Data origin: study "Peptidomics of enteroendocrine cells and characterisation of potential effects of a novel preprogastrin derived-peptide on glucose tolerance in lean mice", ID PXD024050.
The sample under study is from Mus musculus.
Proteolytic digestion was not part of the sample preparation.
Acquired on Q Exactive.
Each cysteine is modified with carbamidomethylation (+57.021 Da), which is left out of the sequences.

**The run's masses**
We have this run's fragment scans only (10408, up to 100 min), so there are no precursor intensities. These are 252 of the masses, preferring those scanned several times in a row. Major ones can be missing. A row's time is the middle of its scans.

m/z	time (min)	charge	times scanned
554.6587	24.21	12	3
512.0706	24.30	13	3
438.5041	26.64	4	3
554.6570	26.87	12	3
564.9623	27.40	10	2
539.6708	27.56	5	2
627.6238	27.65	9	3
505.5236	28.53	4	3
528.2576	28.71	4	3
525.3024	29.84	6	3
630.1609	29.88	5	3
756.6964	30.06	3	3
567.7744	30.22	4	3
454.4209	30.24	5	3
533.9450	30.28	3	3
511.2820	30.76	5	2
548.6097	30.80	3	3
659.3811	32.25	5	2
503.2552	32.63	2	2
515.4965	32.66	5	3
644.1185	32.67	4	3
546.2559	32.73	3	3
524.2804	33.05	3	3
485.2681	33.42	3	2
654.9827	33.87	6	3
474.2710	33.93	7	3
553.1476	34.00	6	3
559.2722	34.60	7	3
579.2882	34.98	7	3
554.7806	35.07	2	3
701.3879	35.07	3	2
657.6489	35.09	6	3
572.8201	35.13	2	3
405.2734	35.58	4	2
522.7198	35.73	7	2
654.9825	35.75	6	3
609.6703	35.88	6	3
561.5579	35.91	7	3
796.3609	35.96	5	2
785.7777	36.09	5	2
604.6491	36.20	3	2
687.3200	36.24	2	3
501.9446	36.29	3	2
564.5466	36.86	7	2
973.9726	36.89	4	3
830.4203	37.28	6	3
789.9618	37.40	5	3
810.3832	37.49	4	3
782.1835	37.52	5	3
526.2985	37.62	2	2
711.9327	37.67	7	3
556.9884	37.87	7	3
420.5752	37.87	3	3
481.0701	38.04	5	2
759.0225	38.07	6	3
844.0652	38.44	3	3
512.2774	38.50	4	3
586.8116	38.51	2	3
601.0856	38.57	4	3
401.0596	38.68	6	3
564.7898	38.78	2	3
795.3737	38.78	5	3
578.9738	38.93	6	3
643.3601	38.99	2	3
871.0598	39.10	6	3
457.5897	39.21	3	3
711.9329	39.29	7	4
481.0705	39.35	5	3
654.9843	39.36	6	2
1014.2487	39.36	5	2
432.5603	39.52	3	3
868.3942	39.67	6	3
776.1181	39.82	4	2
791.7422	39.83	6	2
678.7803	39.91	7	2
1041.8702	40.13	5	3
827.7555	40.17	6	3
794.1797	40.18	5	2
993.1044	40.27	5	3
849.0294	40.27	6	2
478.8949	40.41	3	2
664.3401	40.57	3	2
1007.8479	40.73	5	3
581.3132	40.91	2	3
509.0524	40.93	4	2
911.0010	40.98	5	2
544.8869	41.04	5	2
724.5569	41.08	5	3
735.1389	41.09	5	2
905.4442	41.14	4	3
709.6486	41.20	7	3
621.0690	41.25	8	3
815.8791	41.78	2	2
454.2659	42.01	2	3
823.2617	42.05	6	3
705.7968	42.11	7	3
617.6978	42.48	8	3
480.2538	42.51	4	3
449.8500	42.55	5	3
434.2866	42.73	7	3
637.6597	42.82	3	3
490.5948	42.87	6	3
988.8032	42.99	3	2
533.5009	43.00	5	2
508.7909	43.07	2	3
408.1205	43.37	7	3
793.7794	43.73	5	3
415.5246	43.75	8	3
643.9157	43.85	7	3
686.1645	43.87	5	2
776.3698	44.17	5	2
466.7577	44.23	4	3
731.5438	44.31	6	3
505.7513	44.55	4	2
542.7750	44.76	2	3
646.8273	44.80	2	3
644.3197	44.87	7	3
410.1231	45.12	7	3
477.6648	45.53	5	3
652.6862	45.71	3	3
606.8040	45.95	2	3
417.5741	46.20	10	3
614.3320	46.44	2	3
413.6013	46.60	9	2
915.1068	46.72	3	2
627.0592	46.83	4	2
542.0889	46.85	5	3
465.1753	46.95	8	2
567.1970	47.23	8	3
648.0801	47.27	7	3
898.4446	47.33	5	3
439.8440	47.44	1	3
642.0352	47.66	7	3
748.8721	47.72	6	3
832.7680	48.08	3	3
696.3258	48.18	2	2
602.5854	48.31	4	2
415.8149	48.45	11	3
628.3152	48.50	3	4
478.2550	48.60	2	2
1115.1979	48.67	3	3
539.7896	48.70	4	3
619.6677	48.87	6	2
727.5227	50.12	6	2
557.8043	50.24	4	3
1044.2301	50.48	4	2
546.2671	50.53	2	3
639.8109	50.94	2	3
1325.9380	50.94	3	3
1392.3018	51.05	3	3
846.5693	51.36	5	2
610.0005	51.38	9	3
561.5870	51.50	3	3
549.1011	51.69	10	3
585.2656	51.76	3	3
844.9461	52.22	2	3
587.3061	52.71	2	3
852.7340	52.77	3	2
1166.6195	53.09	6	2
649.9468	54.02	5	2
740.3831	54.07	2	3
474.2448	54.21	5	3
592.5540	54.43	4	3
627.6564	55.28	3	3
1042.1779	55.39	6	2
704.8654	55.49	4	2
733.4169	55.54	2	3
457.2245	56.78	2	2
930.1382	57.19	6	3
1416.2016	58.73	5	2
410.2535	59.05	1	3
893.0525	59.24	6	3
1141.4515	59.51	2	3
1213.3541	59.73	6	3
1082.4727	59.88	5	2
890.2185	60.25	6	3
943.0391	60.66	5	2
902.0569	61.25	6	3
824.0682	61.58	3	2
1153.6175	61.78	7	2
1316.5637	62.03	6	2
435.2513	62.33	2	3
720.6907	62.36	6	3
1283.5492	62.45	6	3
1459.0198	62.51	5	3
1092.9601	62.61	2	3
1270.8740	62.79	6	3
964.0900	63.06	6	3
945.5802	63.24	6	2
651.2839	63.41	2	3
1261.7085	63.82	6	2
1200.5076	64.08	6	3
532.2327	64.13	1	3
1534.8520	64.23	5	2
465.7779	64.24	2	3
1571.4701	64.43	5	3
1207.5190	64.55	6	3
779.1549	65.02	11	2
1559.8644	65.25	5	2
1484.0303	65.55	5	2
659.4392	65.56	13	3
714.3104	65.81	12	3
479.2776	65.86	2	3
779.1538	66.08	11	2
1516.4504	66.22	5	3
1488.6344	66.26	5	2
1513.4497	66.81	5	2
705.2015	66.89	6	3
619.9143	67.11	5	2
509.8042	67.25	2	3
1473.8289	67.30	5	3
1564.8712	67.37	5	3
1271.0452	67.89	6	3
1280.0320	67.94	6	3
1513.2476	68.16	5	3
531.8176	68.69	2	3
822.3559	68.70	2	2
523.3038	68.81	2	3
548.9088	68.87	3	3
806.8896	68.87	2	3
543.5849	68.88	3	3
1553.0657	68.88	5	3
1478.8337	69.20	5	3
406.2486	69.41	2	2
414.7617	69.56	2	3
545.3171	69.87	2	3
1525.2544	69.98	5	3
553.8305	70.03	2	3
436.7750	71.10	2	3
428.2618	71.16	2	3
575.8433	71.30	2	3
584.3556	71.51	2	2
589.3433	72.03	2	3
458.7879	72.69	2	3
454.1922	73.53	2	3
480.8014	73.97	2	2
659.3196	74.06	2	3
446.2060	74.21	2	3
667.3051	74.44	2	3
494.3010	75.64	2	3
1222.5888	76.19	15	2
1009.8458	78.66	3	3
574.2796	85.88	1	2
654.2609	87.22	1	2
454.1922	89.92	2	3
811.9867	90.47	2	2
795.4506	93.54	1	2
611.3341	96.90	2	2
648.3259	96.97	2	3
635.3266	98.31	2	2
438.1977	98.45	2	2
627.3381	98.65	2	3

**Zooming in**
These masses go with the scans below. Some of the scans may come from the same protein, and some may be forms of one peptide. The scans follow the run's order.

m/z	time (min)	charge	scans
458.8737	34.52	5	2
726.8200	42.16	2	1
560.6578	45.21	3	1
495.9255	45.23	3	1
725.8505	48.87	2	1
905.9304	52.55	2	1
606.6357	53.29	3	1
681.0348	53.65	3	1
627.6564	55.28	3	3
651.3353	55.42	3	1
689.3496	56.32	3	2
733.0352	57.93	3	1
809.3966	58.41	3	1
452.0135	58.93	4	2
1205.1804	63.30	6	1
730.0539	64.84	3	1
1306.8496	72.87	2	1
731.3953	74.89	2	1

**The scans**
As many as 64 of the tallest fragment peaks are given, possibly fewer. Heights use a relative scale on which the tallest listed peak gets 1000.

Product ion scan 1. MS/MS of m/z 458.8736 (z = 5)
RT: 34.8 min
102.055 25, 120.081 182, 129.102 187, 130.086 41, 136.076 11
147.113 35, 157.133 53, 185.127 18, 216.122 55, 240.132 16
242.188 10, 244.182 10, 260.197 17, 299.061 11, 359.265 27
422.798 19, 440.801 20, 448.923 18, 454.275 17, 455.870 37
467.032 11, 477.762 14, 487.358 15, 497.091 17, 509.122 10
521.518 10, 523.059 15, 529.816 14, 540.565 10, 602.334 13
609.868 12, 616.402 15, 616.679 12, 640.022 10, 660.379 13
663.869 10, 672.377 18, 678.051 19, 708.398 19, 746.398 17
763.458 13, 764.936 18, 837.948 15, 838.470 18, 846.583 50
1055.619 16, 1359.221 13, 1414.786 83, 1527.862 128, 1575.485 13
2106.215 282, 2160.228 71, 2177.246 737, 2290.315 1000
Shortlist:
1. LAKDRTKNRYLPAFEKVLK	90%
Protein: Glutathione S-transferase A1 (Gsta1, P13745) (or a close relative)
Fragment assignments:
m/z 2177.25: y18
m/z 2106.22: y17
m/z 129.10: y1-H2O
m/z 120.08: immonium F
m/z 1527.86: b13
m/z 2160.23: y18-NH3
m/z 157.13: a2
m/z 130.09: y1-NH3
m/z 147.11: y1
m/z 359.27: y3
m/z 102.06: immonium E
m/z 185.13: b2
m/z 260.20: y2
m/z 487.36: y4
m/z 616.40: y5
m/z 763.46: y6
m/z 136.08: immonium Y
m/z 244.18: y4 2+

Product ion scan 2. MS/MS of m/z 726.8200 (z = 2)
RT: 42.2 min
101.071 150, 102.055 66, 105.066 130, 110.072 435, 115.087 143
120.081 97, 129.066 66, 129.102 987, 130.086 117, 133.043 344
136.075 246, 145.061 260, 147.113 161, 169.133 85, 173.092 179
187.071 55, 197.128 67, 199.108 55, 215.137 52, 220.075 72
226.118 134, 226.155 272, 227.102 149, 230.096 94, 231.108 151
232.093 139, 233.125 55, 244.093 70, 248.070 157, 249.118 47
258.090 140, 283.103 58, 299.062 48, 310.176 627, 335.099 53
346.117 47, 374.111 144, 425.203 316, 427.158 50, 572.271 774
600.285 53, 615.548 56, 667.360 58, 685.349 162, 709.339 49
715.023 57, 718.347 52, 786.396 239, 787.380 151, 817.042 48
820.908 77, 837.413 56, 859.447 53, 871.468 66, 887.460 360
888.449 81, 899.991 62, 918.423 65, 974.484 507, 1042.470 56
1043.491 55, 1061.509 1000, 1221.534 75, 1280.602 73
Shortlist:
1. SGSCSSTTIFDYK	99%
Protein: Gastrokine-2 (Gkn2, Q9CQS6)
Fragment assignments:
m/z 1061.51: y9
m/z 129.10: y1-H2O
m/z 572.27: y4
m/z 310.18: y2
m/z 974.48: y8
m/z 887.46: y7
m/z 133.04: immonium C(cam)
m/z 425.20: y3
m/z 145.06: b2
m/z 136.08: immonium Y
m/z 786.40: y6
m/z 685.35: y5
m/z 147.11: y1
m/z 248.07: internal SC
m/z 374.11: b4-H2O
m/z 232.09: b3
m/z 130.09: y1-NH3
m/z 120.08: immonium F
m/z 1221.53: y10
m/z 220.08: internal SC-CO
m/z 197.13: internal TI-H2O
m/z 1043.49: y9-H2O
m/z 335.10: internal SCS
m/z 215.14: internal TI

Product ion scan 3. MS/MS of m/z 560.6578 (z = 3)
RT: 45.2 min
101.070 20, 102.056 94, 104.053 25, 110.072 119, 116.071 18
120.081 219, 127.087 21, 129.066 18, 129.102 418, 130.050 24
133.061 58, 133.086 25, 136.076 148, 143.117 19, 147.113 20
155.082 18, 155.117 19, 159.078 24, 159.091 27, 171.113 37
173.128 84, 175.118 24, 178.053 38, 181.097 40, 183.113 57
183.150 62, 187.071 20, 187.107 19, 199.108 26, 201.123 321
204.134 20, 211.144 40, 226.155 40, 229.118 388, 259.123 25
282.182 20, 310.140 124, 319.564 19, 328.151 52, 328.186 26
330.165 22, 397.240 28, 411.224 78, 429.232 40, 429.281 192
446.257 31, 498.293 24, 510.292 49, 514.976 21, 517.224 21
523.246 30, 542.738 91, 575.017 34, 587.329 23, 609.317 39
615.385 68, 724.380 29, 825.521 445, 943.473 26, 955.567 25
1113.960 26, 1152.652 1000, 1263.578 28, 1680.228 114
Shortlist:
1. VEVTVPTEPLSVPKGK	99%
Protein: V-set and immunoglobulin domain-containing protein 2 (Vsig2, Q9Z109)
Fragment assignments:
m/z 1152.65: y11
m/z 825.52: y8
m/z 129.10: y1-H2O
m/z 229.12: b2
m/z 201.12: a2
m/z 429.28: y4
m/z 310.14: internal PTE-H2O
m/z 102.06: immonium E
m/z 411.22: b4-H2O
m/z 615.39: y6
m/z 183.15: internal PL-CO
m/z 328.15: internal PTE
m/z 510.29: b5-H2O
m/z 429.23: b4
m/z 226.16: internal PK
m/z 181.10: internal PT-H2O
m/z 211.14: internal PL
m/z 171.11: internal PT-CO
m/z 328.19: b3
m/z 199.11: internal PT
m/z 330.17: internal EVT
m/z 204.13: y2
m/z 147.11: y1
m/z 187.11: y2-NH3

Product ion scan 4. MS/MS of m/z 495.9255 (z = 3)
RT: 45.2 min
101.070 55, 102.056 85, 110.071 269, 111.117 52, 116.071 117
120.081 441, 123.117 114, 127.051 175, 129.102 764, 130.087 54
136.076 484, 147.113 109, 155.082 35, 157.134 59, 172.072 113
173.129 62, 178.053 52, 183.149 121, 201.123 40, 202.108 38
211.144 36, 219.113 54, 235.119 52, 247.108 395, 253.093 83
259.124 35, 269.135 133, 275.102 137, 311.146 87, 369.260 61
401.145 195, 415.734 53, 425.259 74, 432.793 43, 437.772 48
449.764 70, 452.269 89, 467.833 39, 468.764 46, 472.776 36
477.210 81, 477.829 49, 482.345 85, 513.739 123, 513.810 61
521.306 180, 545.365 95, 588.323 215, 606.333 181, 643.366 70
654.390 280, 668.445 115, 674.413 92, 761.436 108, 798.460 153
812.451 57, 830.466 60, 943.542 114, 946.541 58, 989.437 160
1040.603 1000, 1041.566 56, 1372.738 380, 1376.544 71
Shortlist:
1. [-17.0265]-QYGNPLNKYIRH	99%
Protein: Disintegrin and metalloproteinase domain-containing protein 10 (Adam10, O35598)
Fragment assignments:
m/z 1040.60: y8
m/z 136.08: immonium Y
m/z 247.11: a2
m/z 110.07: immonium H
m/z 588.32: y4
m/z 606.33: y10 2+
m/z 275.10: b2
m/z 943.54: y7
m/z 425.26: y3
m/z 830.47: y6
m/z 101.07: immonium Q
m/z 415.73: y6 2+

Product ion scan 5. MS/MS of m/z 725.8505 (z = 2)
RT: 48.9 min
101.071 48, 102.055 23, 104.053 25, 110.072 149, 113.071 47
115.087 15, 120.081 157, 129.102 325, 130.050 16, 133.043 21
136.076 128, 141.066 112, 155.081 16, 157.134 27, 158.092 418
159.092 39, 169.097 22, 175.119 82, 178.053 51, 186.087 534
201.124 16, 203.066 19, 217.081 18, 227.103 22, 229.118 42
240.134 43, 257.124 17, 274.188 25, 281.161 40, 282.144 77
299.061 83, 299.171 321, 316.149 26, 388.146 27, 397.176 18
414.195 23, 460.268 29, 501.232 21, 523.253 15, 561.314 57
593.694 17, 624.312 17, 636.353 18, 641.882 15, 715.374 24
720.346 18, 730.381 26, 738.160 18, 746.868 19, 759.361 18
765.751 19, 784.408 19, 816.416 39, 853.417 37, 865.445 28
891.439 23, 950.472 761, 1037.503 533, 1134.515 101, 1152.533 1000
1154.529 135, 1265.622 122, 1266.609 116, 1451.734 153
Shortlist:
1. NAIDSPEYTWVR	99%
Protein: Gastrokine-2 (Gkn2, Q9CQS6)
Fragment assignments:
m/z 1152.53: y9
m/z 950.47: y7
m/z 186.09: b2
m/z 1037.50: y8
m/z 158.09: a2
m/z 299.17: b3
m/z 136.08: immonium Y
m/z 1265.62: y10
m/z 1134.52: y9-H2O
m/z 175.12: y1
m/z 282.14: b3-NH3
m/z 561.31: y4
m/z 229.12: internal ID
m/z 281.16: b3-H2O
m/z 159.09: immonium W
m/z 853.42: y6
m/z 460.27: y3
m/z 316.15: internal IDS
m/z 274.19: y2
m/z 414.20: b4
m/z 102.06: immonium E
m/z 227.10: internal PE
m/z 501.23: b5
m/z 203.07: internal DS
m/z 397.18: b4-NH3
m/z 624.31: y10-H2O 2+
m/z 201.12: internal ID-CO

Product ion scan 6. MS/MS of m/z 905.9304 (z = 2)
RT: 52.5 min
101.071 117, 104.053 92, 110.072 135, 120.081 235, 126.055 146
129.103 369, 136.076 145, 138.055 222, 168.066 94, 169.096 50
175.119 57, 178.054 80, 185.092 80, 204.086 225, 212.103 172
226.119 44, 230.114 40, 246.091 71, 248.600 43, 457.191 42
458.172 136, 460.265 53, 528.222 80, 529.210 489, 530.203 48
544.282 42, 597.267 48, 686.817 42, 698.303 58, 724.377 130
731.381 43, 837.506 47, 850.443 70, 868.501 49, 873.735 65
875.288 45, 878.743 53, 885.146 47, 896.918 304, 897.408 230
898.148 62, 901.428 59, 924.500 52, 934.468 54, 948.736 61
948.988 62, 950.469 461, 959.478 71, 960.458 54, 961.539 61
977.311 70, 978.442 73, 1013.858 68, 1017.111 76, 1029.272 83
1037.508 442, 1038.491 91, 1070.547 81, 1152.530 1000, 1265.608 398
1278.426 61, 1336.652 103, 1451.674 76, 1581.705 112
Compared with scan 5, this peptide measures about 360.16 Da heavier. The peaks in common include that scan's y1, y3, y7, y8, y9 and y10.
Shortlist:
1. QTMNAIDSPEYTWVR	90%
Protein: Gastrokine-2 (Gkn2, Q9CQS6)
Fragment assignments:
m/z 1152.53: y9
m/z 529.21: b5-NH3
m/z 950.47: y7
m/z 1037.51: y8
m/z 1265.61: y10
m/z 896.92: prec-H2O 2+
m/z 897.41: prec-NH3 2+
m/z 212.10: b2-H2O
m/z 136.08: immonium Y
m/z 458.17: b4-NH3
m/z 724.38: y5
m/z 101.07: a1
m/z 1336.65: y11
m/z 104.05: immonium M
m/z 528.22: b5-H2O
m/z 185.09: internal SP
m/z 246.09: internal MN
m/z 175.12: y1
m/z 460.27: y3
m/z 544.28: y4-NH3
m/z 230.11: b2

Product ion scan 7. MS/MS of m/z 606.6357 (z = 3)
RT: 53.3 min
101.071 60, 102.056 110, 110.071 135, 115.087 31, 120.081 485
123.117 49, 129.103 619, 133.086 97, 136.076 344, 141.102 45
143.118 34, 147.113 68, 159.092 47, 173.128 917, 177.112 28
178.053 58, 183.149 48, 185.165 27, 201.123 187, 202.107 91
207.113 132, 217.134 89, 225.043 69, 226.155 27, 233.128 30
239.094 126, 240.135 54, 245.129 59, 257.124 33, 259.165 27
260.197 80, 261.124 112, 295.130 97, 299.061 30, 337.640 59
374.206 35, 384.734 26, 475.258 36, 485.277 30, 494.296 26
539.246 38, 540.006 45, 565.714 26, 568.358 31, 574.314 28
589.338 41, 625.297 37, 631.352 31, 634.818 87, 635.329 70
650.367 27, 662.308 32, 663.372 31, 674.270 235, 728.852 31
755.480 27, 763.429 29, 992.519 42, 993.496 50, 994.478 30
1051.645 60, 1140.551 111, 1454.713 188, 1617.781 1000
Shortlist:
1. LSYWQFVGKDKGAM[+15.9949]AT	40%
Protein: Nephrocystin-3 (Nphp3, Q7TNH6), if the peptide is right
Fragment assignments:
m/z 1617.78: y14
m/z 173.13: a2
m/z 120.08: immonium F
m/z 136.08: immonium Y
m/z 1454.71: y13
m/z 201.12: b2
m/z 1140.55: y11
m/z 102.06: y1-H2O
m/z 634.82: y12 2+
m/z 101.07: immonium Q
m/z 993.50: y10
m/z 159.09: immonium W

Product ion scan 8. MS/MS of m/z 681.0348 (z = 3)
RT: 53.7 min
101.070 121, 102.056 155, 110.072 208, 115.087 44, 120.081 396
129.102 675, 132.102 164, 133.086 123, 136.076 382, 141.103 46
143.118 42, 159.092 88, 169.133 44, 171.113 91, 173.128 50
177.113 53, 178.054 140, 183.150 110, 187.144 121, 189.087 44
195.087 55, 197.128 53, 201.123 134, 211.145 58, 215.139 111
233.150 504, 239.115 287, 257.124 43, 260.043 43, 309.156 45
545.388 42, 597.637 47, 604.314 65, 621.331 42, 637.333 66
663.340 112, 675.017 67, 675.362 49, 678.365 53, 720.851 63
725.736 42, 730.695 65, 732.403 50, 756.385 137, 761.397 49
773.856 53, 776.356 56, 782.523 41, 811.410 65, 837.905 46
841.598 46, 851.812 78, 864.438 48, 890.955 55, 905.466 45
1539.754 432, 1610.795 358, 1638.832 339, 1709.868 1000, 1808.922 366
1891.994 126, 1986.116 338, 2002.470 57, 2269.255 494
Shortlist:
1. THSEDDKDLSKIAVVAVTI	90%
Protein: Amphiregulin (Areg, P31955)
Fragment assignments:
m/z 1709.87: b16
m/z 233.15: y2
m/z 1539.75: b14
m/z 1808.92: b17
m/z 1638.83: b15
m/z 239.12: b2
m/z 110.07: immonium H
m/z 132.10: y1
m/z 102.06: immonium E
m/z 201.12: internal LS
m/z 1891.99: b18-H2O
m/z 215.14: y2-H2O
m/z 171.11: internal AV
m/z 811.41: b15-NH3 2+
m/z 720.85: b13 2+
m/z 173.13: internal LS-CO
m/z 675.36: prec-NH3 3+
m/z 143.12: internal AV-CO

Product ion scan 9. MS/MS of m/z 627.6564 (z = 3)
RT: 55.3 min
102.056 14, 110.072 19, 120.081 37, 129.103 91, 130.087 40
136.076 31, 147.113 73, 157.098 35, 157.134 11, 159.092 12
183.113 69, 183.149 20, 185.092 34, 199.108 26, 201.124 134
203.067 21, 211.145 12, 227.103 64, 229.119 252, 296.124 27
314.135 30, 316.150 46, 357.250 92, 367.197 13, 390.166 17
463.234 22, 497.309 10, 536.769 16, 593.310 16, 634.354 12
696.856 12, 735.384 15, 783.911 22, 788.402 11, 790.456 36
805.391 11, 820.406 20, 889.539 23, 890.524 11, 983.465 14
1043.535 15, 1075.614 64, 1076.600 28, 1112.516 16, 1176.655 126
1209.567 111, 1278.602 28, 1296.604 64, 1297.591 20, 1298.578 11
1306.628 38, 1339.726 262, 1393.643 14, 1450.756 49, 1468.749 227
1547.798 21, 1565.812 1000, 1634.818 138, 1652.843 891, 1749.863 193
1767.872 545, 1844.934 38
Shortlist:
1. IDSPEYTWVRYNPLK	99%
Protein: Gastrokine-2 (Gkn2, Q9CQS6)
Fragment assignments:
m/z 1565.81: y12
m/z 1652.84: y13
m/z 1767.87: y14
m/z 1339.73: y10
m/z 229.12: b2
m/z 1468.75: y11
m/z 1749.86: y14-H2O
m/z 201.12: a2
m/z 1176.66: y9
m/z 357.25: y3
m/z 129.10: y1-H2O
m/z 147.11: y1
m/z 227.10: internal PE
m/z 1075.61: y8
m/z 1450.76: y11-H2O
m/z 316.15: b3
m/z 130.09: y1-NH3
m/z 790.46: y6
m/z 157.10: internal SP-CO
m/z 185.09: internal SP
m/z 136.08: immonium Y
m/z 314.14: internal SPE
m/z 296.12: internal SPE-H2O
m/z 199.11: internal PE-CO
m/z 203.07: internal DS
m/z 1547.80: y12-H2O
m/z 183.15: internal PL-CO
m/z 390.17: internal PEY
m/z 102.06: immonium E
m/z 1393.64: b11-NH3
m/z 634.35: y5
m/z 159.09: immonium W
m/z 211.15: internal PL

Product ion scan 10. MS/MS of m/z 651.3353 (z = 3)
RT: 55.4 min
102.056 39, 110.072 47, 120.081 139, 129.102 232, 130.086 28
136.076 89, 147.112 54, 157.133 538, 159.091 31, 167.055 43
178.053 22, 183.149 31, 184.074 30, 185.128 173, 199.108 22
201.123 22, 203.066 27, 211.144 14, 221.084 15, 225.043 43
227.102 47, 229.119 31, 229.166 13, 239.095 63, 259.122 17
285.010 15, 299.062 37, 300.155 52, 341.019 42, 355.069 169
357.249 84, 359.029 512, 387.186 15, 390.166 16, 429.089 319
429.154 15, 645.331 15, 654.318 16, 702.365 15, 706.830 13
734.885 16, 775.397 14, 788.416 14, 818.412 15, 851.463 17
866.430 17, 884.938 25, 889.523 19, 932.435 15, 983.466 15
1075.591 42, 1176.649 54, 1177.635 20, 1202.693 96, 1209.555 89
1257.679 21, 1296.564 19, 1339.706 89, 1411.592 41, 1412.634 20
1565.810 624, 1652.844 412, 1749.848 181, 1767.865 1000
Against scan 9, this peptide measures about 71.04 Da heavier. The peaks in common include scan 9's y1, y3, y8, y9, y10, y12, y13 and y14. Moved by the same mass: that scan's b2 to 300.16 (b3 here), b3 to 387.19 (b4 here).
Shortlist:
1. AIDSPEYTWVRYNPLK	99%
Protein: Gastrokine-2 (Gkn2, Q9CQS6)
Fragment assignments:
m/z 1767.87: y14
m/z 1565.81: y12
m/z 157.13: a2
m/z 1652.84: y13
m/z 129.10: y1-H2O
m/z 1749.85: y14-H2O
m/z 185.13: b2
m/z 1339.71: y10
m/z 136.08: immonium Y
m/z 357.25: y3
m/z 147.11: y1
m/z 1176.65: y9
m/z 300.16: b3
m/z 227.10: internal PE
m/z 1075.59: y8
m/z 102.06: immonium E
m/z 229.12: internal ID
m/z 183.15: internal PL-CO
m/z 159.09: immonium W
m/z 130.09: y1-NH3
m/z 203.07: internal DS
m/z 201.12: internal ID-CO
m/z 199.11: internal PE-CO
m/z 889.52: y7
m/z 734.89: y11 2+
m/z 390.17: internal PEY
m/z 645.33: prec-H2O 3+
m/z 818.41: y13-NH3 2+
m/z 387.19: b4
m/z 211.14: internal PL

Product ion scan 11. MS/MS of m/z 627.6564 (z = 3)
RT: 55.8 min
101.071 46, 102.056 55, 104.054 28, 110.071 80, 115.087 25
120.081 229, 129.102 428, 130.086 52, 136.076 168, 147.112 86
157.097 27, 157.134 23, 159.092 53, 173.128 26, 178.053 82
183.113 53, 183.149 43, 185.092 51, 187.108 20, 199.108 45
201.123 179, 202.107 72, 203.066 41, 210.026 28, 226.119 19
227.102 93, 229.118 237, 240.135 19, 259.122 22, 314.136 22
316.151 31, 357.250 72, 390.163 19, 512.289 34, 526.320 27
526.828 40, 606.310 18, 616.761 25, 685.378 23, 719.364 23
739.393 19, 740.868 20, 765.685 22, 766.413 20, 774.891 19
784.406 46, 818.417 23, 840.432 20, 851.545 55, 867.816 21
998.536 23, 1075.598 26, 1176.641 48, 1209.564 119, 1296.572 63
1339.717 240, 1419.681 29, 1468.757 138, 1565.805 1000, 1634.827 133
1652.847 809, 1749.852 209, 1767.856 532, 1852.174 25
Same precursor as scan 9. The peaks in common include that scan's y3, y8, y9, y10, y11, y12, y13 and y14.
Shortlist:
1. IDSPEYTWVRYNPLK	99%
Protein: Gastrokine-2 (Gkn2, Q9CQS6)
Fragment assignments:
m/z 1565.81: y12
m/z 1652.85: y13
m/z 1767.86: y14
m/z 129.10: y1-H2O
m/z 1339.72: y10
m/z 229.12: b2
m/z 1749.85: y14-H2O
m/z 201.12: a2
m/z 136.08: immonium Y
m/z 1468.76: y11
m/z 1634.83: y13-H2O
m/z 227.10: internal PE
m/z 147.11: y1
m/z 357.25: y3
m/z 102.06: immonium E
m/z 159.09: immonium W
m/z 130.09: y1-NH3
m/z 185.09: internal SP
m/z 1176.64: y9
m/z 199.11: internal PE-CO
m/z 203.07: internal DS
m/z 316.15: b3
m/z 157.10: internal SP-CO
m/z 1075.60: y8
m/z 818.42: y13-NH3 2+
m/z 314.14: internal SPE
m/z 774.89: y12-NH3 2+
m/z 390.16: internal PEY

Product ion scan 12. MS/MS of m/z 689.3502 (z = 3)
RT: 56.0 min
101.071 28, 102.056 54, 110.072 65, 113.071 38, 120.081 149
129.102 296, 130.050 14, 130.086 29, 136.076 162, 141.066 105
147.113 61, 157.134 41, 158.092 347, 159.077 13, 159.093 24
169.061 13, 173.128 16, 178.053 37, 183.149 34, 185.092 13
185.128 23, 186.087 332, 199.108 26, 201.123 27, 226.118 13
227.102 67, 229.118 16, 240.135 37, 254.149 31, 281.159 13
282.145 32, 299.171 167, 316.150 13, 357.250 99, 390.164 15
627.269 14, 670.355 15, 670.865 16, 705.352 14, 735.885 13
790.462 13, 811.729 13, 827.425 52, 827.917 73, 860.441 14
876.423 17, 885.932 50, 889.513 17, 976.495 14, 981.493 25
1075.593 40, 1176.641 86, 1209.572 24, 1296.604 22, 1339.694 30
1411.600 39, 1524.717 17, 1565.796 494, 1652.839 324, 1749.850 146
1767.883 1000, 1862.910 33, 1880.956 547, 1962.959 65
Compared with scan 10, this peptide measures about 114.04 Da heavier. The peaks in common include that scan's y3, y7, y8, y9, y10, y12, y13 and y14. Moved by the same mass: that scan's b2 to 299.17 (b3 here).
Shortlist:
1. NAIDSPEYTWVRYNPLK	99%
Protein: Gastrokine-2 (Gkn2, Q9CQS6)
Fragment assignments:
m/z 1767.88: y14
m/z 1880.96: y15
m/z 1565.80: y12
m/z 158.09: a2
m/z 186.09: b2
m/z 1652.84: y13
m/z 129.10: y1-H2O
m/z 299.17: b3
m/z 136.08: immonium Y
m/z 1749.85: y14-H2O
m/z 357.25: y3
m/z 1176.64: y9
m/z 227.10: internal PE
m/z 147.11: y1
m/z 102.06: immonium E
m/z 157.13: internal AI-CO
m/z 1075.59: y8
m/z 1862.91: y15-H2O
m/z 282.15: b3-NH3
m/z 1339.69: y10
m/z 130.09: y1-NH3
m/z 201.12: internal ID-CO
m/z 199.11: internal PE-CO
m/z 159.09: immonium W
m/z 185.13: internal AI
m/z 889.51: y7
m/z 229.12: internal ID
m/z 670.36: y10 2+
m/z 390.16: internal PEY
m/z 976.50: y16 2+
m/z 790.46: y6
m/z 185.09: internal SP
m/z 281.16: b3-H2O
m/z 169.06: b2-NH3
m/z 316.15: internal IDS

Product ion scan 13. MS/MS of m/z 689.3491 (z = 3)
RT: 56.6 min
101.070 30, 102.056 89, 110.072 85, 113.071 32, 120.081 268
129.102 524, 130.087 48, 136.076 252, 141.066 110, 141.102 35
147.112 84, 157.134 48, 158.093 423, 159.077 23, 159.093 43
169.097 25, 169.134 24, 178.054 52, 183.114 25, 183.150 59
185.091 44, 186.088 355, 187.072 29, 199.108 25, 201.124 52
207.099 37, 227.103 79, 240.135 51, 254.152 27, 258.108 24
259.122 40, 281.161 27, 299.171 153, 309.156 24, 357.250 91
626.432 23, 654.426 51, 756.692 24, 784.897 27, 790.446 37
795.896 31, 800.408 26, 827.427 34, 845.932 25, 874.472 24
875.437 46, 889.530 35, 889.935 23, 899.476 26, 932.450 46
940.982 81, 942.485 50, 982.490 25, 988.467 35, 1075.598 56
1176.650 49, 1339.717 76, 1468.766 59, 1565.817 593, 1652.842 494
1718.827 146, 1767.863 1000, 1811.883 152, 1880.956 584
Same precursor as scan 12. Recurring here: scan 12's y7, y8, y9, y10, y12, y13, y14 and y15.
Shortlist:
1. NAIDSPEYTWVRYNPLK	99%
Protein: Gastrokine-2 (Gkn2, Q9CQS6)
Fragment assignments:
m/z 1767.86: y14
m/z 1565.82: y12
m/z 1880.96: y15
m/z 129.10: y1-H2O
m/z 1652.84: y13
m/z 158.09: a2
m/z 186.09: b2
m/z 136.08: immonium Y
m/z 299.17: b3
m/z 357.25: y3
m/z 102.06: immonium E
m/z 147.11: y1
m/z 940.98: y15 2+
m/z 227.10: internal PE
m/z 1339.72: y10
m/z 1468.77: y11
m/z 1075.60: y8
m/z 1176.65: y9
m/z 130.09: y1-NH3
m/z 875.44: y14-H2O 2+
m/z 185.09: internal SP
m/z 159.09: immonium W
m/z 790.45: y6
m/z 889.53: y7
m/z 281.16: b3-H2O
m/z 199.11: internal PE-CO

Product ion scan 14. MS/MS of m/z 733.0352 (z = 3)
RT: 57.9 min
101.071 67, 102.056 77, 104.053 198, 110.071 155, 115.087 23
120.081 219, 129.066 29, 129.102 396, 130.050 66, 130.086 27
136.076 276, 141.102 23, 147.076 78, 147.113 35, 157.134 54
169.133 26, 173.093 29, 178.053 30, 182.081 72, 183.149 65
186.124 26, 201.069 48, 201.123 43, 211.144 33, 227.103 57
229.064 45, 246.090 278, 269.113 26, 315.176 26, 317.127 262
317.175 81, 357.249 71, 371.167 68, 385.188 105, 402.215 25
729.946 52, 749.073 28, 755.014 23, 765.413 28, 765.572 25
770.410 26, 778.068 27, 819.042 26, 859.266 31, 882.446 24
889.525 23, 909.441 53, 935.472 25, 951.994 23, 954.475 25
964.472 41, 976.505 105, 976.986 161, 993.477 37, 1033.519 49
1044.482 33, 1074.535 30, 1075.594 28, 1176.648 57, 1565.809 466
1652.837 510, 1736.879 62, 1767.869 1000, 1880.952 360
Against scan 12, the neutral mass is about 131.06 Da heavier. The peaks in common include scan 12's y7, y8, y9, y12, y13, y14, y15 and y16 2+.
Shortlist:
1. MNAIDSPEYTWVRYNPLK	90%
Protein: Gastrokine-2 (Gkn2, Q9CQS6)
Fragment assignments:
m/z 1767.87: y14
m/z 1652.84: y13
m/z 1565.81: y12
m/z 129.10: y1-H2O
m/z 1880.95: y15
m/z 246.09: b2
m/z 136.08: immonium Y
m/z 317.13: b3
m/z 104.05: immonium M
m/z 976.51: y16 2+
m/z 102.06: immonium E
m/z 357.25: y3
m/z 183.15: internal PL-CO
m/z 227.10: internal PE
m/z 1176.65: y9
m/z 1033.52: y17 2+
m/z 229.06: b2-NH3
m/z 147.11: y1
m/z 211.14: internal PL
m/z 1075.59: y8
m/z 130.09: y1-NH3
m/z 889.53: y7

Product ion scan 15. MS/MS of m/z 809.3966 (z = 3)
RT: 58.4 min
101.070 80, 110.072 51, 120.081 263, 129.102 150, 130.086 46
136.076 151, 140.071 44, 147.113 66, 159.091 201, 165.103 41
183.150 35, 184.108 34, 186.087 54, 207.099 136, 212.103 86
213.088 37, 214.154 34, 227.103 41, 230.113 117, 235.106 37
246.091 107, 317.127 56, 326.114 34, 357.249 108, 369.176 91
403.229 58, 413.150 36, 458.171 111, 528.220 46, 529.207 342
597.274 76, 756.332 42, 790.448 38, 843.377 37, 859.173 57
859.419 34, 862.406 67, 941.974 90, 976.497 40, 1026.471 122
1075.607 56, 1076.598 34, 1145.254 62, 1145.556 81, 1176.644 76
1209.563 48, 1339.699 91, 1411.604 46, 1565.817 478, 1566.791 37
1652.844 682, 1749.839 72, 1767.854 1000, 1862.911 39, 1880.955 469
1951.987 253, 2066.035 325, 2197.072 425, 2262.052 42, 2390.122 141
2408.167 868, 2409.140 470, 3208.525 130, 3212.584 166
Relative to scan 14, this peptide measures about 229.08 Da heavier. Shared peaks include that scan's y3, y8, y9, y12, y13, y14, y15 and y16 2+.
Shortlist:
1. QTMNAIDSPEYTWVRYNPLK	99%
Protein: Gastrokine-2 (Gkn2, Q9CQS6)
Fragment assignments:
m/z 1767.85: y14
m/z 1652.84: y13
m/z 1565.82: y12
m/z 1880.96: y15
m/z 2197.07: y18
m/z 529.21: b5-NH3
m/z 2066.04: y17
m/z 1951.99: y16
m/z 159.09: immonium W
m/z 136.08: immonium Y
m/z 129.10: y1-H2O
m/z 1026.47: b17-H2O 2+
m/z 230.11: b2
m/z 458.17: b4-NH3
m/z 357.25: y3
m/z 246.09: internal MN
m/z 212.10: b2-H2O
m/z 101.07: a1
m/z 1176.64: y9
m/z 147.11: y1
m/z 317.13: internal MNA
m/z 1075.61: y8
m/z 186.09: internal NA
m/z 130.09: y1-NH3
m/z 528.22: b5-H2O
m/z 756.33: b7-H2O
m/z 2262.05: b19-H2O
m/z 227.10: internal PE
m/z 976.50: y16 2+
m/z 790.45: y6
m/z 213.09: b2-NH3

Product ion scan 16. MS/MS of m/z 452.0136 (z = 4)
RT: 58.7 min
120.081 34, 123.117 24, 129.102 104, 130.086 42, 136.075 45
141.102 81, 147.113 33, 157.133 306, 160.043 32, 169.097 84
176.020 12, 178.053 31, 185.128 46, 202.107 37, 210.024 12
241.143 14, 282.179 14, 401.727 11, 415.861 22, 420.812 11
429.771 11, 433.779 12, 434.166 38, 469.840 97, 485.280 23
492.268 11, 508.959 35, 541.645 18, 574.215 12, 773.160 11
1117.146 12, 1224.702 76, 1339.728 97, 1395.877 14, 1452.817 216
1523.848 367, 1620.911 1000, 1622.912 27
Shortlist:
1. AIPALDKLQRFLYEK	99%
Protein: Gastrokine-2 (Gkn2, Q9CQS6)
Fragment assignments:
m/z 1620.91: y13
m/z 1523.85: y12
m/z 157.13: a2
m/z 1452.82: y11
m/z 129.10: y1-H2O
m/z 1339.73: y10
m/z 169.10: internal PA
m/z 141.10: internal PA-CO
m/z 1224.70: y9
m/z 185.13: b2
m/z 136.08: immonium Y
m/z 130.09: y1-NH3
m/z 120.08: immonium F
m/z 147.11: y1
m/z 282.18: b3
m/z 492.27: y7 2+

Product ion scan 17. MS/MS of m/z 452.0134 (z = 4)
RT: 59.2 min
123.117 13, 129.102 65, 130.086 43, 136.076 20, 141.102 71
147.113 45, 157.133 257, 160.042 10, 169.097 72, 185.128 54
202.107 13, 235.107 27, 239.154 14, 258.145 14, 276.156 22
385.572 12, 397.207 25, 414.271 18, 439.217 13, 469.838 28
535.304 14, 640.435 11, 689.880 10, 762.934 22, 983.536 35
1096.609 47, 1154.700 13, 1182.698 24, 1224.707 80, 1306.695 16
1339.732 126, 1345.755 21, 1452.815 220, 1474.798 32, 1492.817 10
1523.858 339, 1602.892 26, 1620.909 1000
The same precursor as scan 16. Shared peaks include scan 16's b2, y1, y9, y10, y11, y12 and y13.
Shortlist:
1. AIPALDKLQRFLYEK	99%
Protein: Gastrokine-2 (Gkn2, Q9CQS6)
Fragment assignments:
m/z 1620.91: y13
m/z 1523.86: y12
m/z 157.13: a2
m/z 1452.82: y11
m/z 1339.73: y10
m/z 1224.71: y9
m/z 169.10: internal PA
m/z 141.10: internal PA-CO
m/z 129.10: y1-H2O
m/z 185.13: b2
m/z 1096.61: y8
m/z 147.11: y1
m/z 130.09: y1-NH3
m/z 983.54: y7
m/z 1602.89: y13-H2O
m/z 397.21: internal PALD
m/z 276.16: y2
m/z 136.08: immonium Y
m/z 258.15: y2-H2O
m/z 439.22: y3

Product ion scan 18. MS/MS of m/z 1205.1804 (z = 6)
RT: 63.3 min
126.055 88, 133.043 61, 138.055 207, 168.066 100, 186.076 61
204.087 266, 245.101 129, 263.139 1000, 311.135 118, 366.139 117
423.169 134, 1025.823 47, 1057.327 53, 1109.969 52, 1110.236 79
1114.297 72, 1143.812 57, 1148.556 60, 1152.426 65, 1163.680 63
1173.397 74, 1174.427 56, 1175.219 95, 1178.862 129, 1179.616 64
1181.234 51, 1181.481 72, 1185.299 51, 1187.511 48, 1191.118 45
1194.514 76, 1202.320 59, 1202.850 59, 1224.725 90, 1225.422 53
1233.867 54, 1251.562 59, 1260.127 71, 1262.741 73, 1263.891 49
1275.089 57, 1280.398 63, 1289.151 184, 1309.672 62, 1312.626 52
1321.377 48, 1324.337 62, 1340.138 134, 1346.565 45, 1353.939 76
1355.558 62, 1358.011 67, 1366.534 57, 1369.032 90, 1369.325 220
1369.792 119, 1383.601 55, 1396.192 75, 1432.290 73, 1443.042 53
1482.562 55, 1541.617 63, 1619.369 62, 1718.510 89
Shortlist: unidentified

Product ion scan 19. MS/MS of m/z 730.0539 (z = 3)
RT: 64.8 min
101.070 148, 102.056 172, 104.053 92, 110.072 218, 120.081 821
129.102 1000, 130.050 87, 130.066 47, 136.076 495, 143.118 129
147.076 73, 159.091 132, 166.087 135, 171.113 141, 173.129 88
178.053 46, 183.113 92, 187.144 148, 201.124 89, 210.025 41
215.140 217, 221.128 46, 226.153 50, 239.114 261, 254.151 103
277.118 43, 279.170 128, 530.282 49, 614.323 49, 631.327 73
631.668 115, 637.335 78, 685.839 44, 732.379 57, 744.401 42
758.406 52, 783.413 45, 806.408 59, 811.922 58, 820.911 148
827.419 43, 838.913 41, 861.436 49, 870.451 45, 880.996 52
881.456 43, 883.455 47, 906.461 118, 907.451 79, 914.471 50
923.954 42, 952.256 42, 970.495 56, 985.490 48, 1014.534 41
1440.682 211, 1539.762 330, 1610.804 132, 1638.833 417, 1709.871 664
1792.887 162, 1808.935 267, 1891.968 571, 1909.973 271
Against scan 8, the neutral mass is about 147.06 Da heavier. Shared peaks include scan 8's b2, b14, b15, b16 and b17.
Shortlist:
1. THSEDDKDLSKIAVVAVTIF	90%
Protein: Amphiregulin (Areg, P31955)
Fragment assignments:
m/z 120.08: immonium F
m/z 1709.87: b16
m/z 1891.97: b18-H2O
m/z 1638.83: b15
m/z 1539.76: b14
m/z 1909.97: b18
m/z 1808.94: b17
m/z 239.11: b2
m/z 110.07: immonium H
m/z 215.14: internal TI
m/z 102.06: immonium E
m/z 187.14: internal TI-CO
m/z 171.11: internal AV
m/z 166.09: y1
m/z 143.12: internal AV-CO
m/z 279.17: y2
m/z 183.11: internal LS-H2O
m/z 201.12: internal LS
m/z 173.13: internal LS-CO

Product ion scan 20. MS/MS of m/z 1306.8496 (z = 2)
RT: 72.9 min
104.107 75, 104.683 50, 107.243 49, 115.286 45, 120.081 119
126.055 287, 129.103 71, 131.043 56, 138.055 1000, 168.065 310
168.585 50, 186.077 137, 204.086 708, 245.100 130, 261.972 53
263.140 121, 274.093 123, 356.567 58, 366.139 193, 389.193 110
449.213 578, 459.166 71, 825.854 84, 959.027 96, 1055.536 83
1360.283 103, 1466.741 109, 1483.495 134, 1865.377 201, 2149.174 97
Shortlist: not identified

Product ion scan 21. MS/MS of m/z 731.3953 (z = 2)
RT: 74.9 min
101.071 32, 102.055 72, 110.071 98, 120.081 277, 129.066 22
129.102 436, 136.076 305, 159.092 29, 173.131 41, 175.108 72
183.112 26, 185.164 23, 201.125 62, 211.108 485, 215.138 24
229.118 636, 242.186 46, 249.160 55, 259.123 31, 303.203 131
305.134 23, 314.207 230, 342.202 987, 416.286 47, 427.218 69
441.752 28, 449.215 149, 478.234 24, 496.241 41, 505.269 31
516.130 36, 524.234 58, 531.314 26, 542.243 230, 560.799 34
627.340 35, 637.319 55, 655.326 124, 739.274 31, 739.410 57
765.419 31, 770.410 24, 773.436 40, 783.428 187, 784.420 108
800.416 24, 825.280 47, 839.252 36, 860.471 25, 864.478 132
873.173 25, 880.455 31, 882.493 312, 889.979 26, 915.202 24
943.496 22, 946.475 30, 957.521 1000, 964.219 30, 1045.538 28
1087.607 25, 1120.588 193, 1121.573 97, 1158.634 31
Shortlist:
1. [+42.0106]-SVLYPSLEDLKVG	99%
Protein: Syntenin-2 (Sdcbp2, Q99JZ0)
Fragment assignments:
m/z 957.52: y9
m/z 342.20: b3
m/z 229.12: b2
m/z 211.11: b2-H2O
m/z 136.08: immonium Y
m/z 314.21: a3
m/z 542.24: internal PSLED
m/z 1120.59: y10
m/z 303.20: y3
m/z 655.33: internal PSLEDL
m/z 784.42: b7-H2O
m/z 175.11: y2
m/z 102.06: a1
m/z 427.22: internal PSLE
m/z 201.13: a2
m/z 416.29: y4
m/z 242.19: internal LK
m/z 773.44: y7
m/z 560.80: y10 2+
m/z 505.27: b4
m/z 531.31: y5
m/z 860.47: y8

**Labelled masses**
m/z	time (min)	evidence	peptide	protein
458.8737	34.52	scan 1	LAKDRTKNRYLPAFEKVLK	Gsta1 (or a close relative)
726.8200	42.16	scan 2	SGSCSSTTIFDYK	Gkn2
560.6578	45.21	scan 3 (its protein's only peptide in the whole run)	VEVTVPTEPLSVPKGK	Vsig2 (rests on one peptide)
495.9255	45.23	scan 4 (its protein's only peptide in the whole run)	[-17.0265]-QYGNPLNKYIRH	Adam10 (rests on one peptide)
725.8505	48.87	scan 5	NAIDSPEYTWVR	Gkn2
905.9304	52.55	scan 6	QTMNAIDSPEYTWVR	Gkn2
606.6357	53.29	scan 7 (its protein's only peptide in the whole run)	LSYWQFVGKDKGAM[+15.9949]AT (only a guess)	Nphp3, if the peptide is right (rests on one peptide)
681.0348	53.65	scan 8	THSEDDKDLSKIAVVAVTI	Areg
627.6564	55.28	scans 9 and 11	IDSPEYTWVRYNPLK	Gkn2
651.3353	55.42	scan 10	AIDSPEYTWVRYNPLK	Gkn2
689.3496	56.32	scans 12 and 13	NAIDSPEYTWVRYNPLK	Gkn2
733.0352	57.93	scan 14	MNAIDSPEYTWVRYNPLK	Gkn2
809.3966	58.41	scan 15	QTMNAIDSPEYTWVRYNPLK	Gkn2
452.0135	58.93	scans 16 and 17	AIPALDKLQRFLYEK	Gkn2
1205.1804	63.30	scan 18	unknown	-
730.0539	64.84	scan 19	THSEDDKDLSKIAVVAVTIF	Areg
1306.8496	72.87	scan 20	unknown	-
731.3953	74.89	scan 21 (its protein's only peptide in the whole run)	[+42.0106]-SVLYPSLEDLKVG	Sdcbp2 (rests on one peptide)

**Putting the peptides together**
- Scans 2, 5, 6, 9, 10, 11, 12, 13, 14, 15, 16 and 17: 9 peptides of Gastrokine-2 (Gkn2, Q9CQS6). These scans cover residues 55-67 and 90-124 of its 184 residues.
- Scans 8 and 19: 2 peptides of Amphiregulin (Areg, P31955). These scans cover residues 181-200 of its 248 residues.